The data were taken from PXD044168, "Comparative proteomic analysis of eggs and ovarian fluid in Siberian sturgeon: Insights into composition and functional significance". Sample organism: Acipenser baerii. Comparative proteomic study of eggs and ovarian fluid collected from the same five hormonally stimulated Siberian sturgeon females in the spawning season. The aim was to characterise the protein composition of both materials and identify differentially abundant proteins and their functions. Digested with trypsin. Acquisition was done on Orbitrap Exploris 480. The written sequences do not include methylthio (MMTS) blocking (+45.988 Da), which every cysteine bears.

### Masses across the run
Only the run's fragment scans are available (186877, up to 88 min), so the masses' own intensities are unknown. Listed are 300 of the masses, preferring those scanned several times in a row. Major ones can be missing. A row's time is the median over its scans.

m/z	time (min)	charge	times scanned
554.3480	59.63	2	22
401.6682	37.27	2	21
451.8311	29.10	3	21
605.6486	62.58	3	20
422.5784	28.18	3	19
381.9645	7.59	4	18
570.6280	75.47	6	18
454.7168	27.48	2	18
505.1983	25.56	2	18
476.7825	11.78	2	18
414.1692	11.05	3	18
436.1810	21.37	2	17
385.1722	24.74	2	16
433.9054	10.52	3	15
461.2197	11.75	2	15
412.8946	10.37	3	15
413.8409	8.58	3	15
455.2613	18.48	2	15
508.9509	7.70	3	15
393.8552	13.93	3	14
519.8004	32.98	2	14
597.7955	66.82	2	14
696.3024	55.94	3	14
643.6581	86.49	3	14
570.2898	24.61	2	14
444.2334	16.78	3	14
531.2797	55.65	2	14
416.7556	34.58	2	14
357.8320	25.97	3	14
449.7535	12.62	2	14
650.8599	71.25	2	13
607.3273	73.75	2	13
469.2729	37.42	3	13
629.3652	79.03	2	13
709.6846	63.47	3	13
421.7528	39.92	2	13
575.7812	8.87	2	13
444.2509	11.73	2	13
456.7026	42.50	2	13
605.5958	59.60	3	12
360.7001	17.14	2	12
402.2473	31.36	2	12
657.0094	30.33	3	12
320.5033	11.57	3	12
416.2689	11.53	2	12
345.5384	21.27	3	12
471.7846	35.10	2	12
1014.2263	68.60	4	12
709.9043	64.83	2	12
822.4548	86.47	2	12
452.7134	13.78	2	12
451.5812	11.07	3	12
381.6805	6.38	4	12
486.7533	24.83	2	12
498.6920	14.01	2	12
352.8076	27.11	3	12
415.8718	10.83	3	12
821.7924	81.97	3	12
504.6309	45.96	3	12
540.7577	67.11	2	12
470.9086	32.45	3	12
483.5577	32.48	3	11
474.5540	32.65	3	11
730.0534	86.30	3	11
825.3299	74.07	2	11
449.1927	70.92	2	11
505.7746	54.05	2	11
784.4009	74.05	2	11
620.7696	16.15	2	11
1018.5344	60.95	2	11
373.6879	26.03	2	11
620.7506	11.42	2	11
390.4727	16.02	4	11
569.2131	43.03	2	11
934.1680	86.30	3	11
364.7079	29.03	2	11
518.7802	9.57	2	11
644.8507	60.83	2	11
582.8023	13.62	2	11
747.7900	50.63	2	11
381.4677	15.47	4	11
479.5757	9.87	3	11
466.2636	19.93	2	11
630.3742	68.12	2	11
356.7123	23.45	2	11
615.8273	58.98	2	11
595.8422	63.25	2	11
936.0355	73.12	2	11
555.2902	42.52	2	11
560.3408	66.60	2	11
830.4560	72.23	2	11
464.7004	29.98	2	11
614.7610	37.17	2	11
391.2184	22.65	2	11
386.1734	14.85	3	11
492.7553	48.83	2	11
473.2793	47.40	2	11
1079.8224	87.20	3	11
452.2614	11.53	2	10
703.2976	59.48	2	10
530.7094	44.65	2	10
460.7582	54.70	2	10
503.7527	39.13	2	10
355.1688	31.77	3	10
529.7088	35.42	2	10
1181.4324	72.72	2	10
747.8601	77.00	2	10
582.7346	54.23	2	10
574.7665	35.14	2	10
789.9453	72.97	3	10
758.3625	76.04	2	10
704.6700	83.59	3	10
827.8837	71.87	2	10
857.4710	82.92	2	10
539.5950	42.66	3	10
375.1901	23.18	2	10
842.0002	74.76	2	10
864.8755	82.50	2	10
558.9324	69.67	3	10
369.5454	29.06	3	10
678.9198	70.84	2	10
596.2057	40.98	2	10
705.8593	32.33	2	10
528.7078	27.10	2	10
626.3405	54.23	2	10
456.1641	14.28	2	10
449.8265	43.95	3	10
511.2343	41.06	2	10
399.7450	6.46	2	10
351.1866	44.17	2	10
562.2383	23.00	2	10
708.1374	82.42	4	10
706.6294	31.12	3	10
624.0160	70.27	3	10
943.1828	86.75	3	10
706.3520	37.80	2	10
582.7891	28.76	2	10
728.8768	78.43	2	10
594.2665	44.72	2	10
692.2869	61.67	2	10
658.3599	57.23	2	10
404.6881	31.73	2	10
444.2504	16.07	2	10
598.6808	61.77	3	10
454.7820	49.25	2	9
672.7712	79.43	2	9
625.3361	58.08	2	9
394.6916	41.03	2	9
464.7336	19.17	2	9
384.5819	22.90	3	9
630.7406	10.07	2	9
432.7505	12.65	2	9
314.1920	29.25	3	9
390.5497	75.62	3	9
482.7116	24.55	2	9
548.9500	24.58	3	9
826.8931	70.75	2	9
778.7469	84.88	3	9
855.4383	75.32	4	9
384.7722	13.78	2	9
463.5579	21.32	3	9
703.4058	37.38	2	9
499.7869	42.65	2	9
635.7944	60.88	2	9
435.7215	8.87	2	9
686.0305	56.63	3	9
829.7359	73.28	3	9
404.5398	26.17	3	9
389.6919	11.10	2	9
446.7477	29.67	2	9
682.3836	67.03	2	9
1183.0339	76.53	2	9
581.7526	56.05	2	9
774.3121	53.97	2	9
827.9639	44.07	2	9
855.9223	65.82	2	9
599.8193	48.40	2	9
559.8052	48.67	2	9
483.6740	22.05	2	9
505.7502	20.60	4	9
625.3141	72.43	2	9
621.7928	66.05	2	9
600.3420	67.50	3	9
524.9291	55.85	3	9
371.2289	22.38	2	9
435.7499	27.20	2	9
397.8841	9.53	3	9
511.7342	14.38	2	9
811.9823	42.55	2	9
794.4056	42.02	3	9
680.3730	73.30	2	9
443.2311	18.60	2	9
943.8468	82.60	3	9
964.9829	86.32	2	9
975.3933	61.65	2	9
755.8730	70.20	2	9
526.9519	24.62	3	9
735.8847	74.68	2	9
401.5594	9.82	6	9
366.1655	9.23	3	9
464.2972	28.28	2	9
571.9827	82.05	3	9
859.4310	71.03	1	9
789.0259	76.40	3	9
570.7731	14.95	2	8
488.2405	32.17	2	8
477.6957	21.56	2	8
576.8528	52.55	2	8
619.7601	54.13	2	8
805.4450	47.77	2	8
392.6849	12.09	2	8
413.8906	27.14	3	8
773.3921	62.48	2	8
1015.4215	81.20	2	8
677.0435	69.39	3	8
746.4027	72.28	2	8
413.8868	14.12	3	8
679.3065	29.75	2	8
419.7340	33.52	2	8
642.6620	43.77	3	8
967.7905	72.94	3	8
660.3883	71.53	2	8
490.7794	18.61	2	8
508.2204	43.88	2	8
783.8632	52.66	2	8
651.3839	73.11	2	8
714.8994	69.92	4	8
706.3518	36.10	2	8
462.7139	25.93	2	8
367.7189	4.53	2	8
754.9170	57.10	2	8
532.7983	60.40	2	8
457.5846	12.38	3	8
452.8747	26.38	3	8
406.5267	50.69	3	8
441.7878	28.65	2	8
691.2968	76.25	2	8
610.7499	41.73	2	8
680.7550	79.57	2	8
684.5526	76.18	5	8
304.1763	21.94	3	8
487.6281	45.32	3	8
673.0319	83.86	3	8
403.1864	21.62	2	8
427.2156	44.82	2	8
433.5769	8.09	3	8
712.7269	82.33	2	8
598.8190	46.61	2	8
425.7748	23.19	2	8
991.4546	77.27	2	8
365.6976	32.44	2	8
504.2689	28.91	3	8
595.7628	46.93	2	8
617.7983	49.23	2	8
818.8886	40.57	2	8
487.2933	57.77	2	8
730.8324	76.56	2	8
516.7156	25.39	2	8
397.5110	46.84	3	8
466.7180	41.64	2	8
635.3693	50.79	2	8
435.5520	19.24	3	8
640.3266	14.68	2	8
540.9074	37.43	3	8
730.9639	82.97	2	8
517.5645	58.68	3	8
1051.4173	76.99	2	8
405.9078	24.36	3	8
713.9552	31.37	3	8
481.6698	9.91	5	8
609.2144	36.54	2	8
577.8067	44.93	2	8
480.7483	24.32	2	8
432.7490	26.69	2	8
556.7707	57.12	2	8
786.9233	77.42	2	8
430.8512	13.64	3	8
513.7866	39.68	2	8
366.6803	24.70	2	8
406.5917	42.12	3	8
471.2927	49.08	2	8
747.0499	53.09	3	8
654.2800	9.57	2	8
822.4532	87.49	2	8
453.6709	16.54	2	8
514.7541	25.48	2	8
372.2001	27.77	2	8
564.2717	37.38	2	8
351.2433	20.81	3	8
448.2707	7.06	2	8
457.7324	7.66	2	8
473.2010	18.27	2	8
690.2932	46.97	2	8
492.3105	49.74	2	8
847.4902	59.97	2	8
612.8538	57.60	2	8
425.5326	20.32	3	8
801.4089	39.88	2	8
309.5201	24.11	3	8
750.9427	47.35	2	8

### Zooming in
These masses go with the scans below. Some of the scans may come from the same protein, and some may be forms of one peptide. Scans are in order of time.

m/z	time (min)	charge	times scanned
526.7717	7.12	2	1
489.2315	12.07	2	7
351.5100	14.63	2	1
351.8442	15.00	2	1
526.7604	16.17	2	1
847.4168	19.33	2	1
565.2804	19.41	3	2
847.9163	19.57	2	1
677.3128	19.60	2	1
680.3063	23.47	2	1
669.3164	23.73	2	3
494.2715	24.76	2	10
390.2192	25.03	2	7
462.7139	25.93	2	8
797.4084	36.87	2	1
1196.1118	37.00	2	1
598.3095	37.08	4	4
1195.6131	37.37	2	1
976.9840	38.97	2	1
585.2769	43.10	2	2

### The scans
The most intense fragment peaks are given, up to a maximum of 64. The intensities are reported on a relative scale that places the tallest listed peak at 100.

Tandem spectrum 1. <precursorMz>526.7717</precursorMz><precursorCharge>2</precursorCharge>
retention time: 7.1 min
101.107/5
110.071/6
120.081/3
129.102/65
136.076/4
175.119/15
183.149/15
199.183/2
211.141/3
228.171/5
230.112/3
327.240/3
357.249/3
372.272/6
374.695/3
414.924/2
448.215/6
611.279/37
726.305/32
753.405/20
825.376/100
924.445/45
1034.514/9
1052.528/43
Peak annotations: y1 +R at 175.119, y4 +SGE at 448.215, y5 +Y at 611.279, y6 +D at 726.305, y7 +V at 825.376, y8 +V at 924.445, b2 +KV at 228.171, b3 +V at 327.240, b2-NH3 at 211.141, a1 at 101.107, immonium Y at 136.076
Best hit: KVVDYSGER, 99%

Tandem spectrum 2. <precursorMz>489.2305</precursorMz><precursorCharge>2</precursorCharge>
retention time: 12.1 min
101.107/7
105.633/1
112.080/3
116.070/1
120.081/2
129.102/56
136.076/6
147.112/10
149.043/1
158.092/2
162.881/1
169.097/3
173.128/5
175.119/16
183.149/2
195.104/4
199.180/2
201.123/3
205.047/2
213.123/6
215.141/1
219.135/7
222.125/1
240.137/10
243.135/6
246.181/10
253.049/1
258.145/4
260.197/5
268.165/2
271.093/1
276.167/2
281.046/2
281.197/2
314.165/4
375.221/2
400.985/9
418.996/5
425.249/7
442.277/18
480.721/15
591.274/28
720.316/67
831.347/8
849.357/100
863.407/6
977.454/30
Peak annotations: y1 +R at 175.119, y4 +PAV at 442.277, y5 +C at 591.274, y6 +E at 720.316, y7 +E at 849.357, b2 +KE at 258.145, y1-NH3 at 158.092, y4-NH3 at 425.249, y7-H2O at 831.347, b2-H2O at 240.137, a1 at 101.107, precursor-NH3²⁺ at 480.721, precursor at 977.454, internal PA at 169.097, internal PAV at 268.165
Best hit: KEECPAVR, 99%

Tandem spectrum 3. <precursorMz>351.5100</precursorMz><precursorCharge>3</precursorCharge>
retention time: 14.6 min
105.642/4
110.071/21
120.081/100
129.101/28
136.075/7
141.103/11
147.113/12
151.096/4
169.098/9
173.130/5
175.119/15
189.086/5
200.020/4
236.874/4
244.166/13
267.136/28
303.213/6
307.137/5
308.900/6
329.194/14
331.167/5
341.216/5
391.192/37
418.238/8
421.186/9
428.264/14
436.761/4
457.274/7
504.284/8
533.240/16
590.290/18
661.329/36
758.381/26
Peak annotations: y1 +K at 147.113, y2 +R at 303.213, y3 +D at 418.238, y4²⁺ +D at 267.136, y5 +G at 590.290, y6 +A at 661.329, y6²⁺ at 331.167, y7 +P at 758.381, y1-H2O at 129.101, internal PA-CO at 141.103, internal PA at 169.098, immonium F at 120.081
Best hit: FFPAGDDRK, 99%

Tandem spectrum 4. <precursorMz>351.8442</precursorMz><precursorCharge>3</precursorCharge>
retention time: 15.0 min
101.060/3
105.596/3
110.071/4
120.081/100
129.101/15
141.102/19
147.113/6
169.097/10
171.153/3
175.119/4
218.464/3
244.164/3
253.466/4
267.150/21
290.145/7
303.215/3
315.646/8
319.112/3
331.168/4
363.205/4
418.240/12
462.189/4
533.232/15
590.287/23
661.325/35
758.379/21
Peak annotations: y1 +K at 147.113, y2 +R at 303.215, y3 +D at 418.240, y5 +GD at 590.287, y6 +A at 661.325, y6²⁺ at 331.168, y7 +P at 758.379, y7³⁺ at 253.466, y1-H2O at 129.101, a2 at 267.150, internal PA-CO at 141.102, internal PA at 169.097, immonium F at 120.081
Best hit: FFPAGDDRK at M+1, 99%

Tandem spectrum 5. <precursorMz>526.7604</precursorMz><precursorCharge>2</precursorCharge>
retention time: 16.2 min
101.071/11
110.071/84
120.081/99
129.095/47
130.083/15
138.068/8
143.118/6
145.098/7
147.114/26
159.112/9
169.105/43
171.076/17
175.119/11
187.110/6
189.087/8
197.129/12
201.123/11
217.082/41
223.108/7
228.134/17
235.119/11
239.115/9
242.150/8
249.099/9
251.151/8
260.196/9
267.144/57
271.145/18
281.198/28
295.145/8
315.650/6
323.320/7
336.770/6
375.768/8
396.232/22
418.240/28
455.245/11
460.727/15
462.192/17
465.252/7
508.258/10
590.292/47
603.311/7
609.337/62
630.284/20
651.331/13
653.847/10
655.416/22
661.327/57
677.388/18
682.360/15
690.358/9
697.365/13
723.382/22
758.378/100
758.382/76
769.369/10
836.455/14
The same neutral mass as scan 3, at another charge, but 2 min later. The peaks in common include that scan's y1, y3, y5, y6 and y7.
Peak annotations: y1 +K at 147.114, y3 +DR at 418.240, y5 +GD at 590.292, y6 +A at 661.327, y7 +P at 758.378, b2 +FF at 295.145, a2 at 267.144, immonium F at 120.081
Best hit: FFPAGDDRK, 95%

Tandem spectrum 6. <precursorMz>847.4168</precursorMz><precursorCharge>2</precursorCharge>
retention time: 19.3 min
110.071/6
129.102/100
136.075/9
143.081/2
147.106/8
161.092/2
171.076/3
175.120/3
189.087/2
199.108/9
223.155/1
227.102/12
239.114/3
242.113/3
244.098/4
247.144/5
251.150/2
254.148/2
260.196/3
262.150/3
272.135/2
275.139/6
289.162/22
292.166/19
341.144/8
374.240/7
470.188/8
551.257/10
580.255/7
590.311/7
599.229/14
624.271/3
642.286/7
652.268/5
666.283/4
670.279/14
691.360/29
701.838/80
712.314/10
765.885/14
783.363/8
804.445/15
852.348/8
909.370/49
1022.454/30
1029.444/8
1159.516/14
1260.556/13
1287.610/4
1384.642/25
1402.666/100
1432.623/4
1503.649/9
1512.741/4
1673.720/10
Peak annotations: y2 +IK at 260.196, y3 +N at 374.240, y5 +TD at 590.311, y6 +T at 691.360, y7 +I at 804.445, y12 at 1402.666, y12²⁺ at 701.838, y13²⁺ +K at 765.885, b2 +YK at 292.166, y1-H2O at 129.102, y11-H2O at 1287.610, y13-H2O at 1512.741, b2-NH3 at 275.139, internal PE-CO at 199.108, internal PE at 227.102, internal PEN at 341.144, internal PENE at 470.188, internal PENEE at 599.229, internal PENEEI at 712.314, immonium Y at 136.075
Best hit: YKPENEEITTDNIK, 99%

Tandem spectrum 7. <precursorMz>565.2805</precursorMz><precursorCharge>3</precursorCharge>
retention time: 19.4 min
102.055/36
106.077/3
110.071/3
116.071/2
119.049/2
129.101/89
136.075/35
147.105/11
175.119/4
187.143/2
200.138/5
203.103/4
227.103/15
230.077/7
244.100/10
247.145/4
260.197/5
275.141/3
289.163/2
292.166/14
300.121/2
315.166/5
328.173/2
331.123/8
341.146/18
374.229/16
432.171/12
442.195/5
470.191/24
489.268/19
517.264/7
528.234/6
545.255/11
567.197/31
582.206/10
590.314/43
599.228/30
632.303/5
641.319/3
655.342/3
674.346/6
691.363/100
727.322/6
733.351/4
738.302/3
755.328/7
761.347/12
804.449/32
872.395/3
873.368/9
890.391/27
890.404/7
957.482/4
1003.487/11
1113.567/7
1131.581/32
The same neutral mass as scan 6, in a different charge state and at about the same time. Recurring here: scan 6's b2, y2, y5, y6 and y7.
Peak annotations: y2 +IK at 260.197, y4 +DN at 489.268, y5 +T at 590.314, y6 +T at 691.363, y7 +I at 804.449, b2 +YK at 292.166, b5 +PEN at 632.303, b6 +E at 761.347, b7 +E at 890.391, y1-H2O at 129.101, b2-NH3 at 275.141, b7-NH3 at 873.368, a6 at 733.351, internal TT at 203.103, internal PE at 227.103, internal DN at 230.077, internal TDN at 331.123, internal PEN at 341.146, internal TTDN at 432.171, internal PENE at 470.191, internal PENEE at 599.228, immonium E at 102.055, immonium Y at 136.075
Best hit: YKPENEEITTDNIK, 99%

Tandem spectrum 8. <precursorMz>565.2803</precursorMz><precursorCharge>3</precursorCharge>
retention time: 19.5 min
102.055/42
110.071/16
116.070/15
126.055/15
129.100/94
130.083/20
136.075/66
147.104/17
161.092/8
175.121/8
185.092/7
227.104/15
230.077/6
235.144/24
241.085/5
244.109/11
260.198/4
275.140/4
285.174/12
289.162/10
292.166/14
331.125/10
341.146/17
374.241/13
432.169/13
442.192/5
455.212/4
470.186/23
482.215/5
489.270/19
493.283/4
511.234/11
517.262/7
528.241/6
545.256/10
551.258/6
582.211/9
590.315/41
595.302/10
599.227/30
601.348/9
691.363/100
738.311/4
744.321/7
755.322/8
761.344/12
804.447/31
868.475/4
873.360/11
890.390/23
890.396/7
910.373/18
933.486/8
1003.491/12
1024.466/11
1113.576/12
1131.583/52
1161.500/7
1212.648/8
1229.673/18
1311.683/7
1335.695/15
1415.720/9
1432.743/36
The same neutral mass as scan 6, at another charge and at about the same time. Recurring here: that scan's b2, y2, y3, y5, y6 and y7.
Peak annotations: y2 +IK at 260.198, y3 +N at 374.241, y4 +D at 489.270, y5 +T at 590.315, y6 +T at 691.363, y7 +I at 804.447, y8 +E at 933.486, b2 +YK at 292.166, b6 at 761.344, b7 +E at 890.390, b2-NH3 at 275.140, b6-NH3 at 744.321, b7-NH3 at 873.360, internal TDN at 331.125, internal PEN at 341.146, internal PENE at 470.186, internal PENEE at 599.227, immonium E at 102.055, immonium Y at 136.075
Best hit: YKPENEEITTDNIK, 99%

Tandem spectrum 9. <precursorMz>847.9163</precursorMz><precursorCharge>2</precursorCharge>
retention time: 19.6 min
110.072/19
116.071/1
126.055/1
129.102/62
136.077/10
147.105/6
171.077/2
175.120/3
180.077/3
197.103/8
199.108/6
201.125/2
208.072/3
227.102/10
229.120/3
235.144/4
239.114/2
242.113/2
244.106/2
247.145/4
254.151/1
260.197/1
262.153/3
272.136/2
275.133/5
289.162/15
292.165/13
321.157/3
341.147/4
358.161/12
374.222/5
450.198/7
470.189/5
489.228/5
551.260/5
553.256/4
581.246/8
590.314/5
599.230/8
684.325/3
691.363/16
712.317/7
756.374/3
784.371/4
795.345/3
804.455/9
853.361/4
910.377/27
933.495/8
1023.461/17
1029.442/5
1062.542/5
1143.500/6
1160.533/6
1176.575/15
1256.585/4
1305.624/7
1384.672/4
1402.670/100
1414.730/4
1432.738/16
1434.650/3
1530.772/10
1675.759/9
Peak annotations: y2 +IK at 260.197, y5 +TDN at 590.314, y6 +T at 691.363, y7 +I at 804.455, y8 +E at 933.495, y9 +E at 1062.542, y10 +N at 1176.575, y11 +E at 1305.624, y12 +P at 1402.670, y13 +K at 1530.772, b2 +YK at 292.165, b12 at 1434.650, y1-H2O at 129.102, y12-H2O at 1384.672, internal PEN at 341.147, internal PENE at 470.189, internal PENEE at 599.230, internal PENEEI at 712.317, immonium Y at 136.077
Best hit: YKPENEEITTDNIK at M+1, 99%

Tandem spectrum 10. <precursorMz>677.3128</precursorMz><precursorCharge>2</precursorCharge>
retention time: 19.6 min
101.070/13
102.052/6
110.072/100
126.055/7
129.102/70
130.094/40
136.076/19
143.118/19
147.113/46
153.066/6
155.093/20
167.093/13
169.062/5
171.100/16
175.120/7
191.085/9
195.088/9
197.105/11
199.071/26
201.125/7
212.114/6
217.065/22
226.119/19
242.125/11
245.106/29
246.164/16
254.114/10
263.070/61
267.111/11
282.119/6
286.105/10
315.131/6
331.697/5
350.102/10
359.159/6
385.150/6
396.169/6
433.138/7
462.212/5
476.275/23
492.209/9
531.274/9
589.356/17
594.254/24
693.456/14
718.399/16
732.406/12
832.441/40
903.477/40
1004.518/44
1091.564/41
Peak annotations: y1 +K at 147.113, y4 +ETV at 476.275, y5 +I at 589.356, y6 +E at 718.399, y7 +N at 832.441, y8 +A at 903.477, y9 +T at 1004.518, y10 +S at 1091.564, b2 +M[Oxidation]D at 263.070, b3 +S at 350.102, y1-H2O at 129.102, b2-CH4SO at 199.071, b3-CH4SO at 286.105, b4-H2O at 433.138, internal ANE at 315.131
Best hit: M[Oxidation]DSTANEIETVK, 99%

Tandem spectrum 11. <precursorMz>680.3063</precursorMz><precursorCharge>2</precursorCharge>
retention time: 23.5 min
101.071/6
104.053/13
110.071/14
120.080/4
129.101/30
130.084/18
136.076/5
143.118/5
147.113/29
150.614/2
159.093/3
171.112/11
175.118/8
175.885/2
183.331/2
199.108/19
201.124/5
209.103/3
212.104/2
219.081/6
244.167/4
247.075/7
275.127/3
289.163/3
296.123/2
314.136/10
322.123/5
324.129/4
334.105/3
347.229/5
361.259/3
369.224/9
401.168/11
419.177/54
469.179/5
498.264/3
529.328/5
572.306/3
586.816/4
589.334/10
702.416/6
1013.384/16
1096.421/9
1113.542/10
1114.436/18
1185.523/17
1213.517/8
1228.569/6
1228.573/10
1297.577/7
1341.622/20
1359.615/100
Peak annotations: y1 +K at 147.113, y3 +TV at 347.229, y10 at 1113.542, y11 +D at 1228.569, b2 +MD at 247.075, b3 +S at 334.105, b9 at 1013.384, b10 +T at 1114.436, y1-H2O at 129.101, b10-H2O at 1096.421, a2 at 219.081, precursor at 1359.615, immonium M at 104.053
Best hit: MDSTANEIETVK plus a sodium ion in place of a proton (+21.982 Da), site not determined, 90%

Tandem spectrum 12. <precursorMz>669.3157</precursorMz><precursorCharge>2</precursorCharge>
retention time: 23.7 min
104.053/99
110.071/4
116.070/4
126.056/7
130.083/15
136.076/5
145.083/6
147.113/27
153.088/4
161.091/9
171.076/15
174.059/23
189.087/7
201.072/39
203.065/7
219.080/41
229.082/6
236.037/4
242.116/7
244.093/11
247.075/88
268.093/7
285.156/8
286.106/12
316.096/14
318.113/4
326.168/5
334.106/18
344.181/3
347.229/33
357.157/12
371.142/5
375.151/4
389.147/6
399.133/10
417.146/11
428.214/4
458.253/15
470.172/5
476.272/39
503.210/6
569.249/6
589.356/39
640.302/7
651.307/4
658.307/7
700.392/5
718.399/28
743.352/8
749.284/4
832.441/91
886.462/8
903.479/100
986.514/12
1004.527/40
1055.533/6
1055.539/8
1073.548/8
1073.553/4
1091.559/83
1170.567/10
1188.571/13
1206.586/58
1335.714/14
Compared with scan 10, this peptide measures about 15.99 Da lighter. The peaks in common include that scan's y1, y4, y5, y6, y7, y8, y9 and y10. Shifted by that mass: that scan's b2 to 247.075, b3 to 334.106.
Peak annotations: y1 +K at 147.113, y3 +TV at 347.229, y4 +E at 476.272, y5 +I at 589.356, y6 +E at 718.399, y7 +N at 832.441, y8 +A at 903.479, y9 +T at 1004.527, y10 +S at 1091.559, y11 +D at 1206.586, b2 +MD at 247.075, b3 +S at 334.106, b7 at 749.284, y6-H2O at 700.392, y9-H2O at 986.514, y10-H2O at 1073.548, y11-H2O at 1188.571, b3-H2O at 316.096, b4-H2O at 417.146, a2 at 219.080, internal ST-CO at 161.091, internal ST-H2O at 171.076, internal ST at 189.087, internal DS at 203.065, internal NE at 244.093, internal IET at 344.181, internal DSTA at 375.151, internal ANEI at 428.214, immonium M at 104.053
Best hit: MDSTANEIETVK, 99%

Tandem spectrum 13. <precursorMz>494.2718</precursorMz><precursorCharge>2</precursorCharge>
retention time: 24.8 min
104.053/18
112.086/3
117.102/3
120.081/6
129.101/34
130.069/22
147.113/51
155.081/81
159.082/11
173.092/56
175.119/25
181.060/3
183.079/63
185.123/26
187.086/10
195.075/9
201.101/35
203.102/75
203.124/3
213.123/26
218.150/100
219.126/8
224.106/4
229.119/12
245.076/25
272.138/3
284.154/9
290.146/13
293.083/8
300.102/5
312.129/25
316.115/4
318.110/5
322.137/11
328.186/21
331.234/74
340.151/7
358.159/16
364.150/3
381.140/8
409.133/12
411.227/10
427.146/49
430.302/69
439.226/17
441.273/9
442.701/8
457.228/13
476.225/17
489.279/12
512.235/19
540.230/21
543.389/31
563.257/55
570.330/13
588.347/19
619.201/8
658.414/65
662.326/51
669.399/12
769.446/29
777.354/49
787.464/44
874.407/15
Peak annotations: y1 +K at 147.113, y2 +A at 218.150, y3 +I at 331.234, y4 +V at 430.302, y5 +I at 543.389, y6 +D at 658.414, y1-H2O at 129.101, y7-H2O at 769.446, b2-H2O at 183.079, b4-H2O at 427.146, b5-H2O at 540.230, a2 at 173.092, internal DI at 229.119, internal ED at 245.076, internal AED at 316.115, internal DIV at 328.186, internal EDI-H2O at 340.151, internal EDI at 358.159, internal DIVI at 441.273, internal EDIV at 457.228
Best hit: EAEDIVIAK, 99%

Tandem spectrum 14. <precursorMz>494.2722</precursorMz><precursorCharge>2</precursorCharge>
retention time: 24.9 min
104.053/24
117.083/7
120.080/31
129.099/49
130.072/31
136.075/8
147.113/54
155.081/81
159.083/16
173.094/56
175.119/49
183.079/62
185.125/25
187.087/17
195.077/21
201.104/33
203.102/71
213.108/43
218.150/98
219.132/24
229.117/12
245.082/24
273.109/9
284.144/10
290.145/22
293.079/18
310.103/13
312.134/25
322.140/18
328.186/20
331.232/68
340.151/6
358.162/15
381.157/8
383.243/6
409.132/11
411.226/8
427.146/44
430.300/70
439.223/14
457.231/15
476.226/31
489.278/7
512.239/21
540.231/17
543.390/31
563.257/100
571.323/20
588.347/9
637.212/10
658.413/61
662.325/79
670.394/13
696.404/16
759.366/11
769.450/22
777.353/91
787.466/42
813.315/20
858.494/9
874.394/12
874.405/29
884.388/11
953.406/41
Same precursor as scan 13 and at about the same time. Recurring here: scan 13's y1, y2, y3, y4, y5 and y6.
Peak annotations: y1 +K at 147.113, y2 +A at 218.150, y3 +I at 331.232, y4 +V at 430.300, y5 +I at 543.390, y6 +D at 658.413, y7 +E at 787.466, y8 +A at 858.494, y7-H2O at 769.450, b2-H2O at 183.079, b4-H2O at 427.146, b5-H2O at 540.231, a2 at 173.094, internal DIV at 328.186, internal EDI-H2O at 340.151, internal EDI at 358.162, internal EDIV at 457.231
Best hit: EAEDIVIAK, 99%

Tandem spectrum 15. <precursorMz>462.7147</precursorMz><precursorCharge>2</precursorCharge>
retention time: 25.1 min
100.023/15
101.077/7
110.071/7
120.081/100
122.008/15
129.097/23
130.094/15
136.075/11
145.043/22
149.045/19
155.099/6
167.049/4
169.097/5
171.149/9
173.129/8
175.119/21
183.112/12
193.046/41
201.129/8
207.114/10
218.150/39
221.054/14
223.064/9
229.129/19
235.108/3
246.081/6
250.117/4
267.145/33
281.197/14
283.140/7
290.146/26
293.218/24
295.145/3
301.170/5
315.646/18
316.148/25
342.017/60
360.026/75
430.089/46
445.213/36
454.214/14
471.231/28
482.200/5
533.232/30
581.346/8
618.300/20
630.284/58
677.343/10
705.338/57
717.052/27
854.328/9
Relative to scan 5, this peptide measures about 128.09 Da lighter. The peaks in common include that scan's b2. Shifted by that mass: that scan's y3 to 290.146 (y2 here), y6 to 533.232 (y5 here), y7 to 630.284 (y6 here).
Peak annotations: y1 +R at 175.119, y2 +D at 290.146, y5 +AGD at 533.232, y6 +P at 630.284, y6²⁺ at 315.646, b2 +FF at 295.145, immonium F at 120.081
Best hit: FFPAGDDR, 90%

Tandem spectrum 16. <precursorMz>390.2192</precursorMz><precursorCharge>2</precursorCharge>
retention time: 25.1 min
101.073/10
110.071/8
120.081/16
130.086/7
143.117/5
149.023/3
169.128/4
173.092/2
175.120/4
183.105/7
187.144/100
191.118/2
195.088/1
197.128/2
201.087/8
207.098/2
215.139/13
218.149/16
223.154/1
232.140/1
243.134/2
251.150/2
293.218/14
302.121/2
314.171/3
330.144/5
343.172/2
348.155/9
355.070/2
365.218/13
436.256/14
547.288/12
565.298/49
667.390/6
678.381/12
Peak annotations: y2 +AK at 218.149, y3 +F at 365.218, y4 +A at 436.256, y5 +E at 565.298, y6 +L at 678.381, b2 +TL at 215.139, y1-NH3 at 130.086, y5-H2O at 547.288, b2-H2O at 197.128, a2 at 187.144, internal EA-CO at 173.092, internal EA at 201.087, internal LE at 243.134, internal LEA at 314.171, internal EAF-H2O at 330.144, internal EAF at 348.155, immonium F at 120.081
Best hit: TLEAFAK, 99%

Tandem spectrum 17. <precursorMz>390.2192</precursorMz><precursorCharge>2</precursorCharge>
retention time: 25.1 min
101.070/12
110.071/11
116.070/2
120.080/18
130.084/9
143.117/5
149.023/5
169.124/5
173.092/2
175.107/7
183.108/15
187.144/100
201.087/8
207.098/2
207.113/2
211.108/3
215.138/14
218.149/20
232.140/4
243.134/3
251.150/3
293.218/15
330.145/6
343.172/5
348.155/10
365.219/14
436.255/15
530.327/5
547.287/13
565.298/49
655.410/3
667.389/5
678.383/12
Same precursor as scan 16 and at about the same time. Shared peaks include scan 16's b2, y2, y3, y4, y5 and y6.
Peak annotations: y2 +AK at 218.149, y3 +F at 365.219, y4 +A at 436.255, y5 +E at 565.298, y6 +L at 678.383, b2 +TL at 215.138, y1-NH3 at 130.084, y5-H2O at 547.287, a2 at 187.144, internal EA-CO at 173.092, internal EA at 201.087, internal LE at 243.134, internal EAF-H2O at 330.145, internal EAF at 348.155, immonium F at 120.080
Best hit: TLEAFAK, 99%

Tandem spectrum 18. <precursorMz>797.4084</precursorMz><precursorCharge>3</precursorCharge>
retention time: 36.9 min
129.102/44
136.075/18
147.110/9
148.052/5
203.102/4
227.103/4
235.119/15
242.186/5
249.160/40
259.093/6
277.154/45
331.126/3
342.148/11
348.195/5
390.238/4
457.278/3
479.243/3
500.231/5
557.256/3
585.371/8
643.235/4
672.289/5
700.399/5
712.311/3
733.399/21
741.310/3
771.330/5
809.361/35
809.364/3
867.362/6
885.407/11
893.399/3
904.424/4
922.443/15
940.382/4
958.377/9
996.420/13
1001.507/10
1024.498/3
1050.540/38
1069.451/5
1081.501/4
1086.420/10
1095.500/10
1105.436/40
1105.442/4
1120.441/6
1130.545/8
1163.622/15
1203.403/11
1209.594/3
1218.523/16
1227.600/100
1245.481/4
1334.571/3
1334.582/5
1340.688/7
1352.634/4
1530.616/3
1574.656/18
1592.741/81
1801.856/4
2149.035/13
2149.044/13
Peak annotations: y4 at 457.278, y5 +K at 585.371, y6 +D at 700.399, y8 +DW at 1001.507, y9 +E at 1130.545, y10 +P at 1227.600, y11 +I at 1340.688, y15 at 1801.856, y18 +PHL at 2149.035, b2 +LK at 242.186, b9 at 1050.540, b10 +I at 1163.622, b17²⁺ at 1024.498, y1-H2O at 129.102, y10-H2O at 1209.594, internal SQD at 331.126, internal PHLM at 479.243, internal PEDWD at 643.235, internal PEDWDK at 771.330
Best hit: LKPHLMSQDIPEDWDKNPVK, 99%

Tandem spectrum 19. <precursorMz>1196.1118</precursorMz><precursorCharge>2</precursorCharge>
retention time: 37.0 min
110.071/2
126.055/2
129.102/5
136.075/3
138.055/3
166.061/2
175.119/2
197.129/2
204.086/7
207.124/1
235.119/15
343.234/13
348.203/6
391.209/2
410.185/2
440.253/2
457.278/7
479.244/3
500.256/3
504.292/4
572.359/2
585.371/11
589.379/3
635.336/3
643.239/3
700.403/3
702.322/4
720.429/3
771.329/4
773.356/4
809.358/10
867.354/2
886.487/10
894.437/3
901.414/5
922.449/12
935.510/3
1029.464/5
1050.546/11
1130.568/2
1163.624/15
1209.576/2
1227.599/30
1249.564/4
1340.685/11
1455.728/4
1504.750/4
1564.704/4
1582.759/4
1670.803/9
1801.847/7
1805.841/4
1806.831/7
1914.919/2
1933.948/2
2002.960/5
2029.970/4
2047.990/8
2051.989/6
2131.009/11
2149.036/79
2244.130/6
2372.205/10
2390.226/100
Peak annotations: y3 +PVK at 343.234, y4 +N at 457.278, y5 +K at 585.371, y6 +D at 700.403, y7 +W at 886.487, y9 +ED at 1130.568, y10 +P at 1227.599, y11 +I at 1340.685, y12 +D at 1455.728, y14 +SQ at 1670.803, y15 +M at 1801.847, y15²⁺ at 901.414, y16 +L at 1914.919, y17 +H at 2051.989, y18 +P at 2149.036, b5 at 589.379, b6 +M at 720.429, b8 +SQ at 935.510, b9 +D at 1050.546, b10 +I at 1163.624, b13 +PED at 1504.750, b15 +WD at 1805.841, b16 +K at 1933.948, b17 +N at 2047.990, b19 +PV at 2244.130, y1-H2O at 129.102, y4-NH3 at 440.253, y10-H2O at 1209.576, y18-H2O at 2131.009, b5-NH3 at 572.359, b15-H2O²⁺ at 894.437, b17-H2O at 2029.970, precursor at 2390.226, internal PV at 197.129, internal PH-CO at 207.124, internal PH at 235.119, internal PHL at 348.203, internal PHLM at 479.244, internal PEDWD at 643.239, internal PEDWDK at 771.329, immonium H at 110.071, b15 iso1 at 1806.831
Best hit: LKPHLMSQDIPEDWDKNPVK at M+1, 99%

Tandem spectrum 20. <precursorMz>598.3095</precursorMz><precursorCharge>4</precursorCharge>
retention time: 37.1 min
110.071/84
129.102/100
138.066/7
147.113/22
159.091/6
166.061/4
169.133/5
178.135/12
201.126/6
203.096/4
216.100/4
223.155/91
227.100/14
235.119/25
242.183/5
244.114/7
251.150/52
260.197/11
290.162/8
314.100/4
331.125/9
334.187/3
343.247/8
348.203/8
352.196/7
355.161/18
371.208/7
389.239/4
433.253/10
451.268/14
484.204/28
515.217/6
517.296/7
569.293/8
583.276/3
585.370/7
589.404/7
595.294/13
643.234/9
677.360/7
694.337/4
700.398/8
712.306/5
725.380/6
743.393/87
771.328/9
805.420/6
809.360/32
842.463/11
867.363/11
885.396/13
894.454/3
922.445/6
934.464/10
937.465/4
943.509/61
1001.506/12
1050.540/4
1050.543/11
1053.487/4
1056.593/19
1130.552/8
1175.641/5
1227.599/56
Same neutral mass as scan 18, at another charge and at about the same time. Shared peaks include that scan's b2, b9, y5, y6, y8, y9 and y10.
Peak annotations: y1 +K at 147.113, y5 at 585.370, y6 +D at 700.398, y8 +DW at 1001.506, y9 +E at 1130.552, y10 +P at 1227.599, b2 +LK at 242.183, b9 at 1050.540, y1-H2O at 129.102, internal SQD at 331.125, internal PHL at 348.203, internal PEDWD at 643.234, internal PHLMSQ at 694.337, internal PEDWDK at 771.328, immonium H at 110.071, immonium W at 159.091
Best hit: LKPHLMSQDIPEDWDKNPVK, 90%

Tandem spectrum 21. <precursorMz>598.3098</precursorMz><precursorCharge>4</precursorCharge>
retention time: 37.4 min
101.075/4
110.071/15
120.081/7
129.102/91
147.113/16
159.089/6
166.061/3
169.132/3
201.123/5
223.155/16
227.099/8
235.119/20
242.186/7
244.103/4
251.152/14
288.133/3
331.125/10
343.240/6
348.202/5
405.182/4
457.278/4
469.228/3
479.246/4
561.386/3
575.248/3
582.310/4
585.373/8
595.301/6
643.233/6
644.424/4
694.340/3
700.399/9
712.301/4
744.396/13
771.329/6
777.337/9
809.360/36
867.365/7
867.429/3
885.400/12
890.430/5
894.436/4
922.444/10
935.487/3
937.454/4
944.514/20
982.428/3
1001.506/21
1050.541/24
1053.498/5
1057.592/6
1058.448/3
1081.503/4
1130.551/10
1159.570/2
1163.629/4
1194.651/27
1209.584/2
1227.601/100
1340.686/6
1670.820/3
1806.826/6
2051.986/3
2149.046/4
The same precursor as scan 20 and at about the same time. Recurring here: that scan's b2, b9, y1, y5, y6, y8, y9 and y10.
Peak annotations: y1 +K at 147.113, y4 +NPV at 457.278, y5 +K at 585.373, y6 +D at 700.399, y8 +DW at 1001.506, y9 +E at 1130.551, y10 +P at 1227.601, y11 +I at 1340.686, y14 +SQD at 1670.820, y17 +HLM at 2051.986, y18 +P at 2149.046, b2 +LK at 242.186, b9 at 1050.541, b10 +I at 1163.629, b10²⁺ at 582.310, y1-H2O at 129.102, y10-H2O at 1209.584, internal SQD at 331.125, internal PHL at 348.202, internal PHLM at 479.246, internal PEDWD at 643.233, internal PHLMSQ at 694.340, internal PEDWDK at 771.329, immonium H at 110.071
Best hit: LKPHLMSQDIPEDWDKNPVK, 99%

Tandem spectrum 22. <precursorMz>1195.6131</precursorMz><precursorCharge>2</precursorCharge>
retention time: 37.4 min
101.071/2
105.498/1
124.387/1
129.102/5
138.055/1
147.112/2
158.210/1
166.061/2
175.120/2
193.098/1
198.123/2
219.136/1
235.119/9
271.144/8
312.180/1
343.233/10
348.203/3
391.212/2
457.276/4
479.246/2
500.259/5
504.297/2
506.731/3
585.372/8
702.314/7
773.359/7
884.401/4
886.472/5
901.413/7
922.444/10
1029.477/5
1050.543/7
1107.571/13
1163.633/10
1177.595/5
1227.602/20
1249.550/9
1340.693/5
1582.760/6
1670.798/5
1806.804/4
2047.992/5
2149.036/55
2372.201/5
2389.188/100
Same neutral mass as scan 21, at another charge and at about the same time. Shared peaks include that scan's b10, y1, y4, y5, y10, y11, y14 and y18.
Peak annotations: y1 +K at 147.112, y3 +PV at 343.233, y4 +N at 457.276, y5 +K at 585.372, y7 +WD at 886.472, y10 +PED at 1227.602, y11 +I at 1340.693, y14 +SQD at 1670.798, y15²⁺ +M at 901.413, y18 +PHL at 2149.036, b9 at 1050.543, b10 +I at 1163.633, b17 at 2047.992, y1-H2O at 129.102, internal PHL at 348.203, internal PHLM at 479.246, immonium Q at 101.071
Best hit: LKPHLMSQDIPEDWDKNPVK, 99%

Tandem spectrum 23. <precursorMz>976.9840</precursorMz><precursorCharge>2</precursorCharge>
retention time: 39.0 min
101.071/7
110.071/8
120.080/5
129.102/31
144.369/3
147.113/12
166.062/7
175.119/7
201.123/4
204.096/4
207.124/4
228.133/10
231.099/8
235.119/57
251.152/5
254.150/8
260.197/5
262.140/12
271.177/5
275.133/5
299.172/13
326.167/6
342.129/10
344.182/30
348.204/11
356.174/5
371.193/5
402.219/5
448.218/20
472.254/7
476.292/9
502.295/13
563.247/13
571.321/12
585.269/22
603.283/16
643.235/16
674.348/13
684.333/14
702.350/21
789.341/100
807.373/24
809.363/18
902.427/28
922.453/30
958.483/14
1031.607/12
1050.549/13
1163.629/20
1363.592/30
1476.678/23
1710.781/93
Peak annotations: y1 +K at 147.113, y2 +D at 262.140, y3 +W at 448.218, y4 +D at 563.247, y6 +PE at 789.341, y7 +I at 902.427, y11 at 1363.592, y12 +L at 1476.678, y13²⁺ +H at 807.373, y14 +P at 1710.781, b4 at 476.292, b9 at 1050.549, b10 +I at 1163.629, y1-H2O at 129.102, internal PH-CO at 207.124, internal PH at 235.119, internal HL at 251.152, internal PED at 342.129, internal PHL at 348.204, internal PEDWD at 643.235, immonium Q at 101.071, immonium H at 110.071
Best hit: LKPHLMSQDIPEDWDK at M+1, 99%

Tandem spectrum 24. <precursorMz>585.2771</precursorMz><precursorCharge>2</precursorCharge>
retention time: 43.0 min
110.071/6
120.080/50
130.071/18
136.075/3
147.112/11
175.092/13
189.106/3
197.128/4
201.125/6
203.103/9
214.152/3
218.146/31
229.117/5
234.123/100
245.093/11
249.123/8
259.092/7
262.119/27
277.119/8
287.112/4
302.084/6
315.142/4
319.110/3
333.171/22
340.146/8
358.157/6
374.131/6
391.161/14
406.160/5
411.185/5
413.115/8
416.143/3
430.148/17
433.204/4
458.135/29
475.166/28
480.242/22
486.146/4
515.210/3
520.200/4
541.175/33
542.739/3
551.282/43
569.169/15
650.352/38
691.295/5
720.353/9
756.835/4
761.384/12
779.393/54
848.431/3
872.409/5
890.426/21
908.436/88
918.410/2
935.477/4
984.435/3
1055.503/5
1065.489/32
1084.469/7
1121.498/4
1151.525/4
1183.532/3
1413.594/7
Peak annotations: y1 +K at 147.112, y2 +A at 218.146, y3 +D at 333.171, y4 +F at 480.242, y5 +A at 551.282, y6 +V at 650.352, y7 +E at 779.393, y8 +E at 908.436, y9 +F at 1055.503, b2 +NF at 262.119, b3 +E at 391.161, b4 +E at 520.200, y2-NH3 at 201.125, y7-H2O at 761.384, y8-H2O at 890.426, b2-NH3 at 245.093, b3-NH3 at 374.131, a2 at 234.123, internal EV at 229.117, internal FE-CO at 249.123, internal EE at 259.092, internal FE at 277.119, internal FEE at 406.160, immonium F at 120.080
Best hit: NFEEVAFDAK, 99%

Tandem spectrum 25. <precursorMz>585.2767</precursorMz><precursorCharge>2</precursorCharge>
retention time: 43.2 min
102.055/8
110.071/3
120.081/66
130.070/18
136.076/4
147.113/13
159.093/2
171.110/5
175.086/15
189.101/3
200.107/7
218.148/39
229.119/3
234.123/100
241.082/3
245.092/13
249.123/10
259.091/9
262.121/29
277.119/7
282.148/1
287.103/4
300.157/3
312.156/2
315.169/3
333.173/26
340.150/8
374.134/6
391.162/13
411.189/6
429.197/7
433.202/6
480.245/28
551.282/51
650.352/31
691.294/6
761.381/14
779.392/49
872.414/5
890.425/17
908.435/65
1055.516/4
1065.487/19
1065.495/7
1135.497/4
Same precursor as scan 24 and at about the same time. Recurring here: scan 24's y1, y2, y3, y4, y5, y6, y7 and y8.
Peak annotations: y1 +K at 147.113, y2 +A at 218.148, y3 +D at 333.173, y4 +F at 480.245, y5 +A at 551.282, y6 +V at 650.352, y7 +E at 779.392, y8 +E at 908.435, b2 +NF at 262.121, b3 +E at 391.162, y3-H2O at 315.169, y7-H2O at 761.381, y8-H2O at 890.425, b2-NH3 at 245.092, b3-NH3 at 374.134, a2 at 234.123, internal EV at 229.119, internal EE-H2O at 241.082, internal FE-CO at 249.123, internal EE at 259.091, internal FE at 277.119, internal EVA at 300.157, internal EEVA at 429.197, immonium E at 102.055, immonium F at 120.081
Best hit: NFEEVAFDAK, 99%

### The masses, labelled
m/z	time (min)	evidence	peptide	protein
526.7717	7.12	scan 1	KVVDYSGER	Protein disulfide-isomerase (A0A444UQJ4)
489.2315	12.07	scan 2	KEECPAVR	Protein disulfide-isomerase (A0A444UQJ4)
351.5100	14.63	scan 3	FFPAGDDRK	Protein disulfide-isomerase (A0A444UQJ4)
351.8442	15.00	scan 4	FFPAGDDRK at M+1	Protein disulfide-isomerase (A0A444UQJ4)
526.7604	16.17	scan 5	FFPAGDDRK	Protein disulfide-isomerase (A0A444UQJ4)
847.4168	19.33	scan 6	YKPENEEITTDNIK	Protein disulfide-isomerase (A0A444UQJ4)
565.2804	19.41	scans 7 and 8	YKPENEEITTDNIK	Protein disulfide-isomerase (A0A444UQJ4)
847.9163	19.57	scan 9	YKPENEEITTDNIK at M+1	Protein disulfide-isomerase (A0A444UQJ4)
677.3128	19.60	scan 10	M[Oxidation]DSTANEIETVK	Protein disulfide-isomerase (A0A444UQJ4)
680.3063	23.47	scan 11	MDSTANEIETVK, carrying a sodium ion in place of a proton (+21.982 Da) at an undetermined site	Protein disulfide-isomerase (A0A444UQJ4)
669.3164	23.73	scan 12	MDSTANEIETVK	Protein disulfide-isomerase (A0A444UQJ4)
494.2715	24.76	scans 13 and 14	EAEDIVIAK	Protein disulfide-isomerase (A0A444UQJ4)
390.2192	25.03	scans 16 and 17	TLEAFAK	Protein disulfide-isomerase (A0A444UQJ4)
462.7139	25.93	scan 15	FFPAGDDR	Protein disulfide-isomerase (A0A444UQJ4)
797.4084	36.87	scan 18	LKPHLMSQDIPEDWDKNPVK	Protein disulfide-isomerase (A0A444UQJ4)
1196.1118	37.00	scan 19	LKPHLMSQDIPEDWDKNPVK at M+1	Protein disulfide-isomerase (A0A444UQJ4)
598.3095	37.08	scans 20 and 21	LKPHLMSQDIPEDWDKNPVK	Protein disulfide-isomerase (A0A444UQJ4)
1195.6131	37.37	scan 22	LKPHLMSQDIPEDWDKNPVK	Protein disulfide-isomerase (A0A444UQJ4)
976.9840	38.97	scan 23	LKPHLMSQDIPEDWDK at M+1	Protein disulfide-isomerase (A0A444UQJ4)
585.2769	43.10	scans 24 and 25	NFEEVAFDAK	Protein disulfide-isomerase (A0A444UQJ4)

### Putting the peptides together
- Scans 1, 2, 3, 4, 5, 6, 7, 8, 9, 10, 11, 12, 13, 14, 15, 16, 17, 18, 19, 20, 21, 22, 23, 24 and 25: 11 peptides of Protein disulfide-isomerase (EOD39_0113, A0A444UQJ4, Acipenser ruthenus). These scans cover residues 308-315, 326-339, 350-369, 375-384, 415-435 and 444-467 of its 508 residues.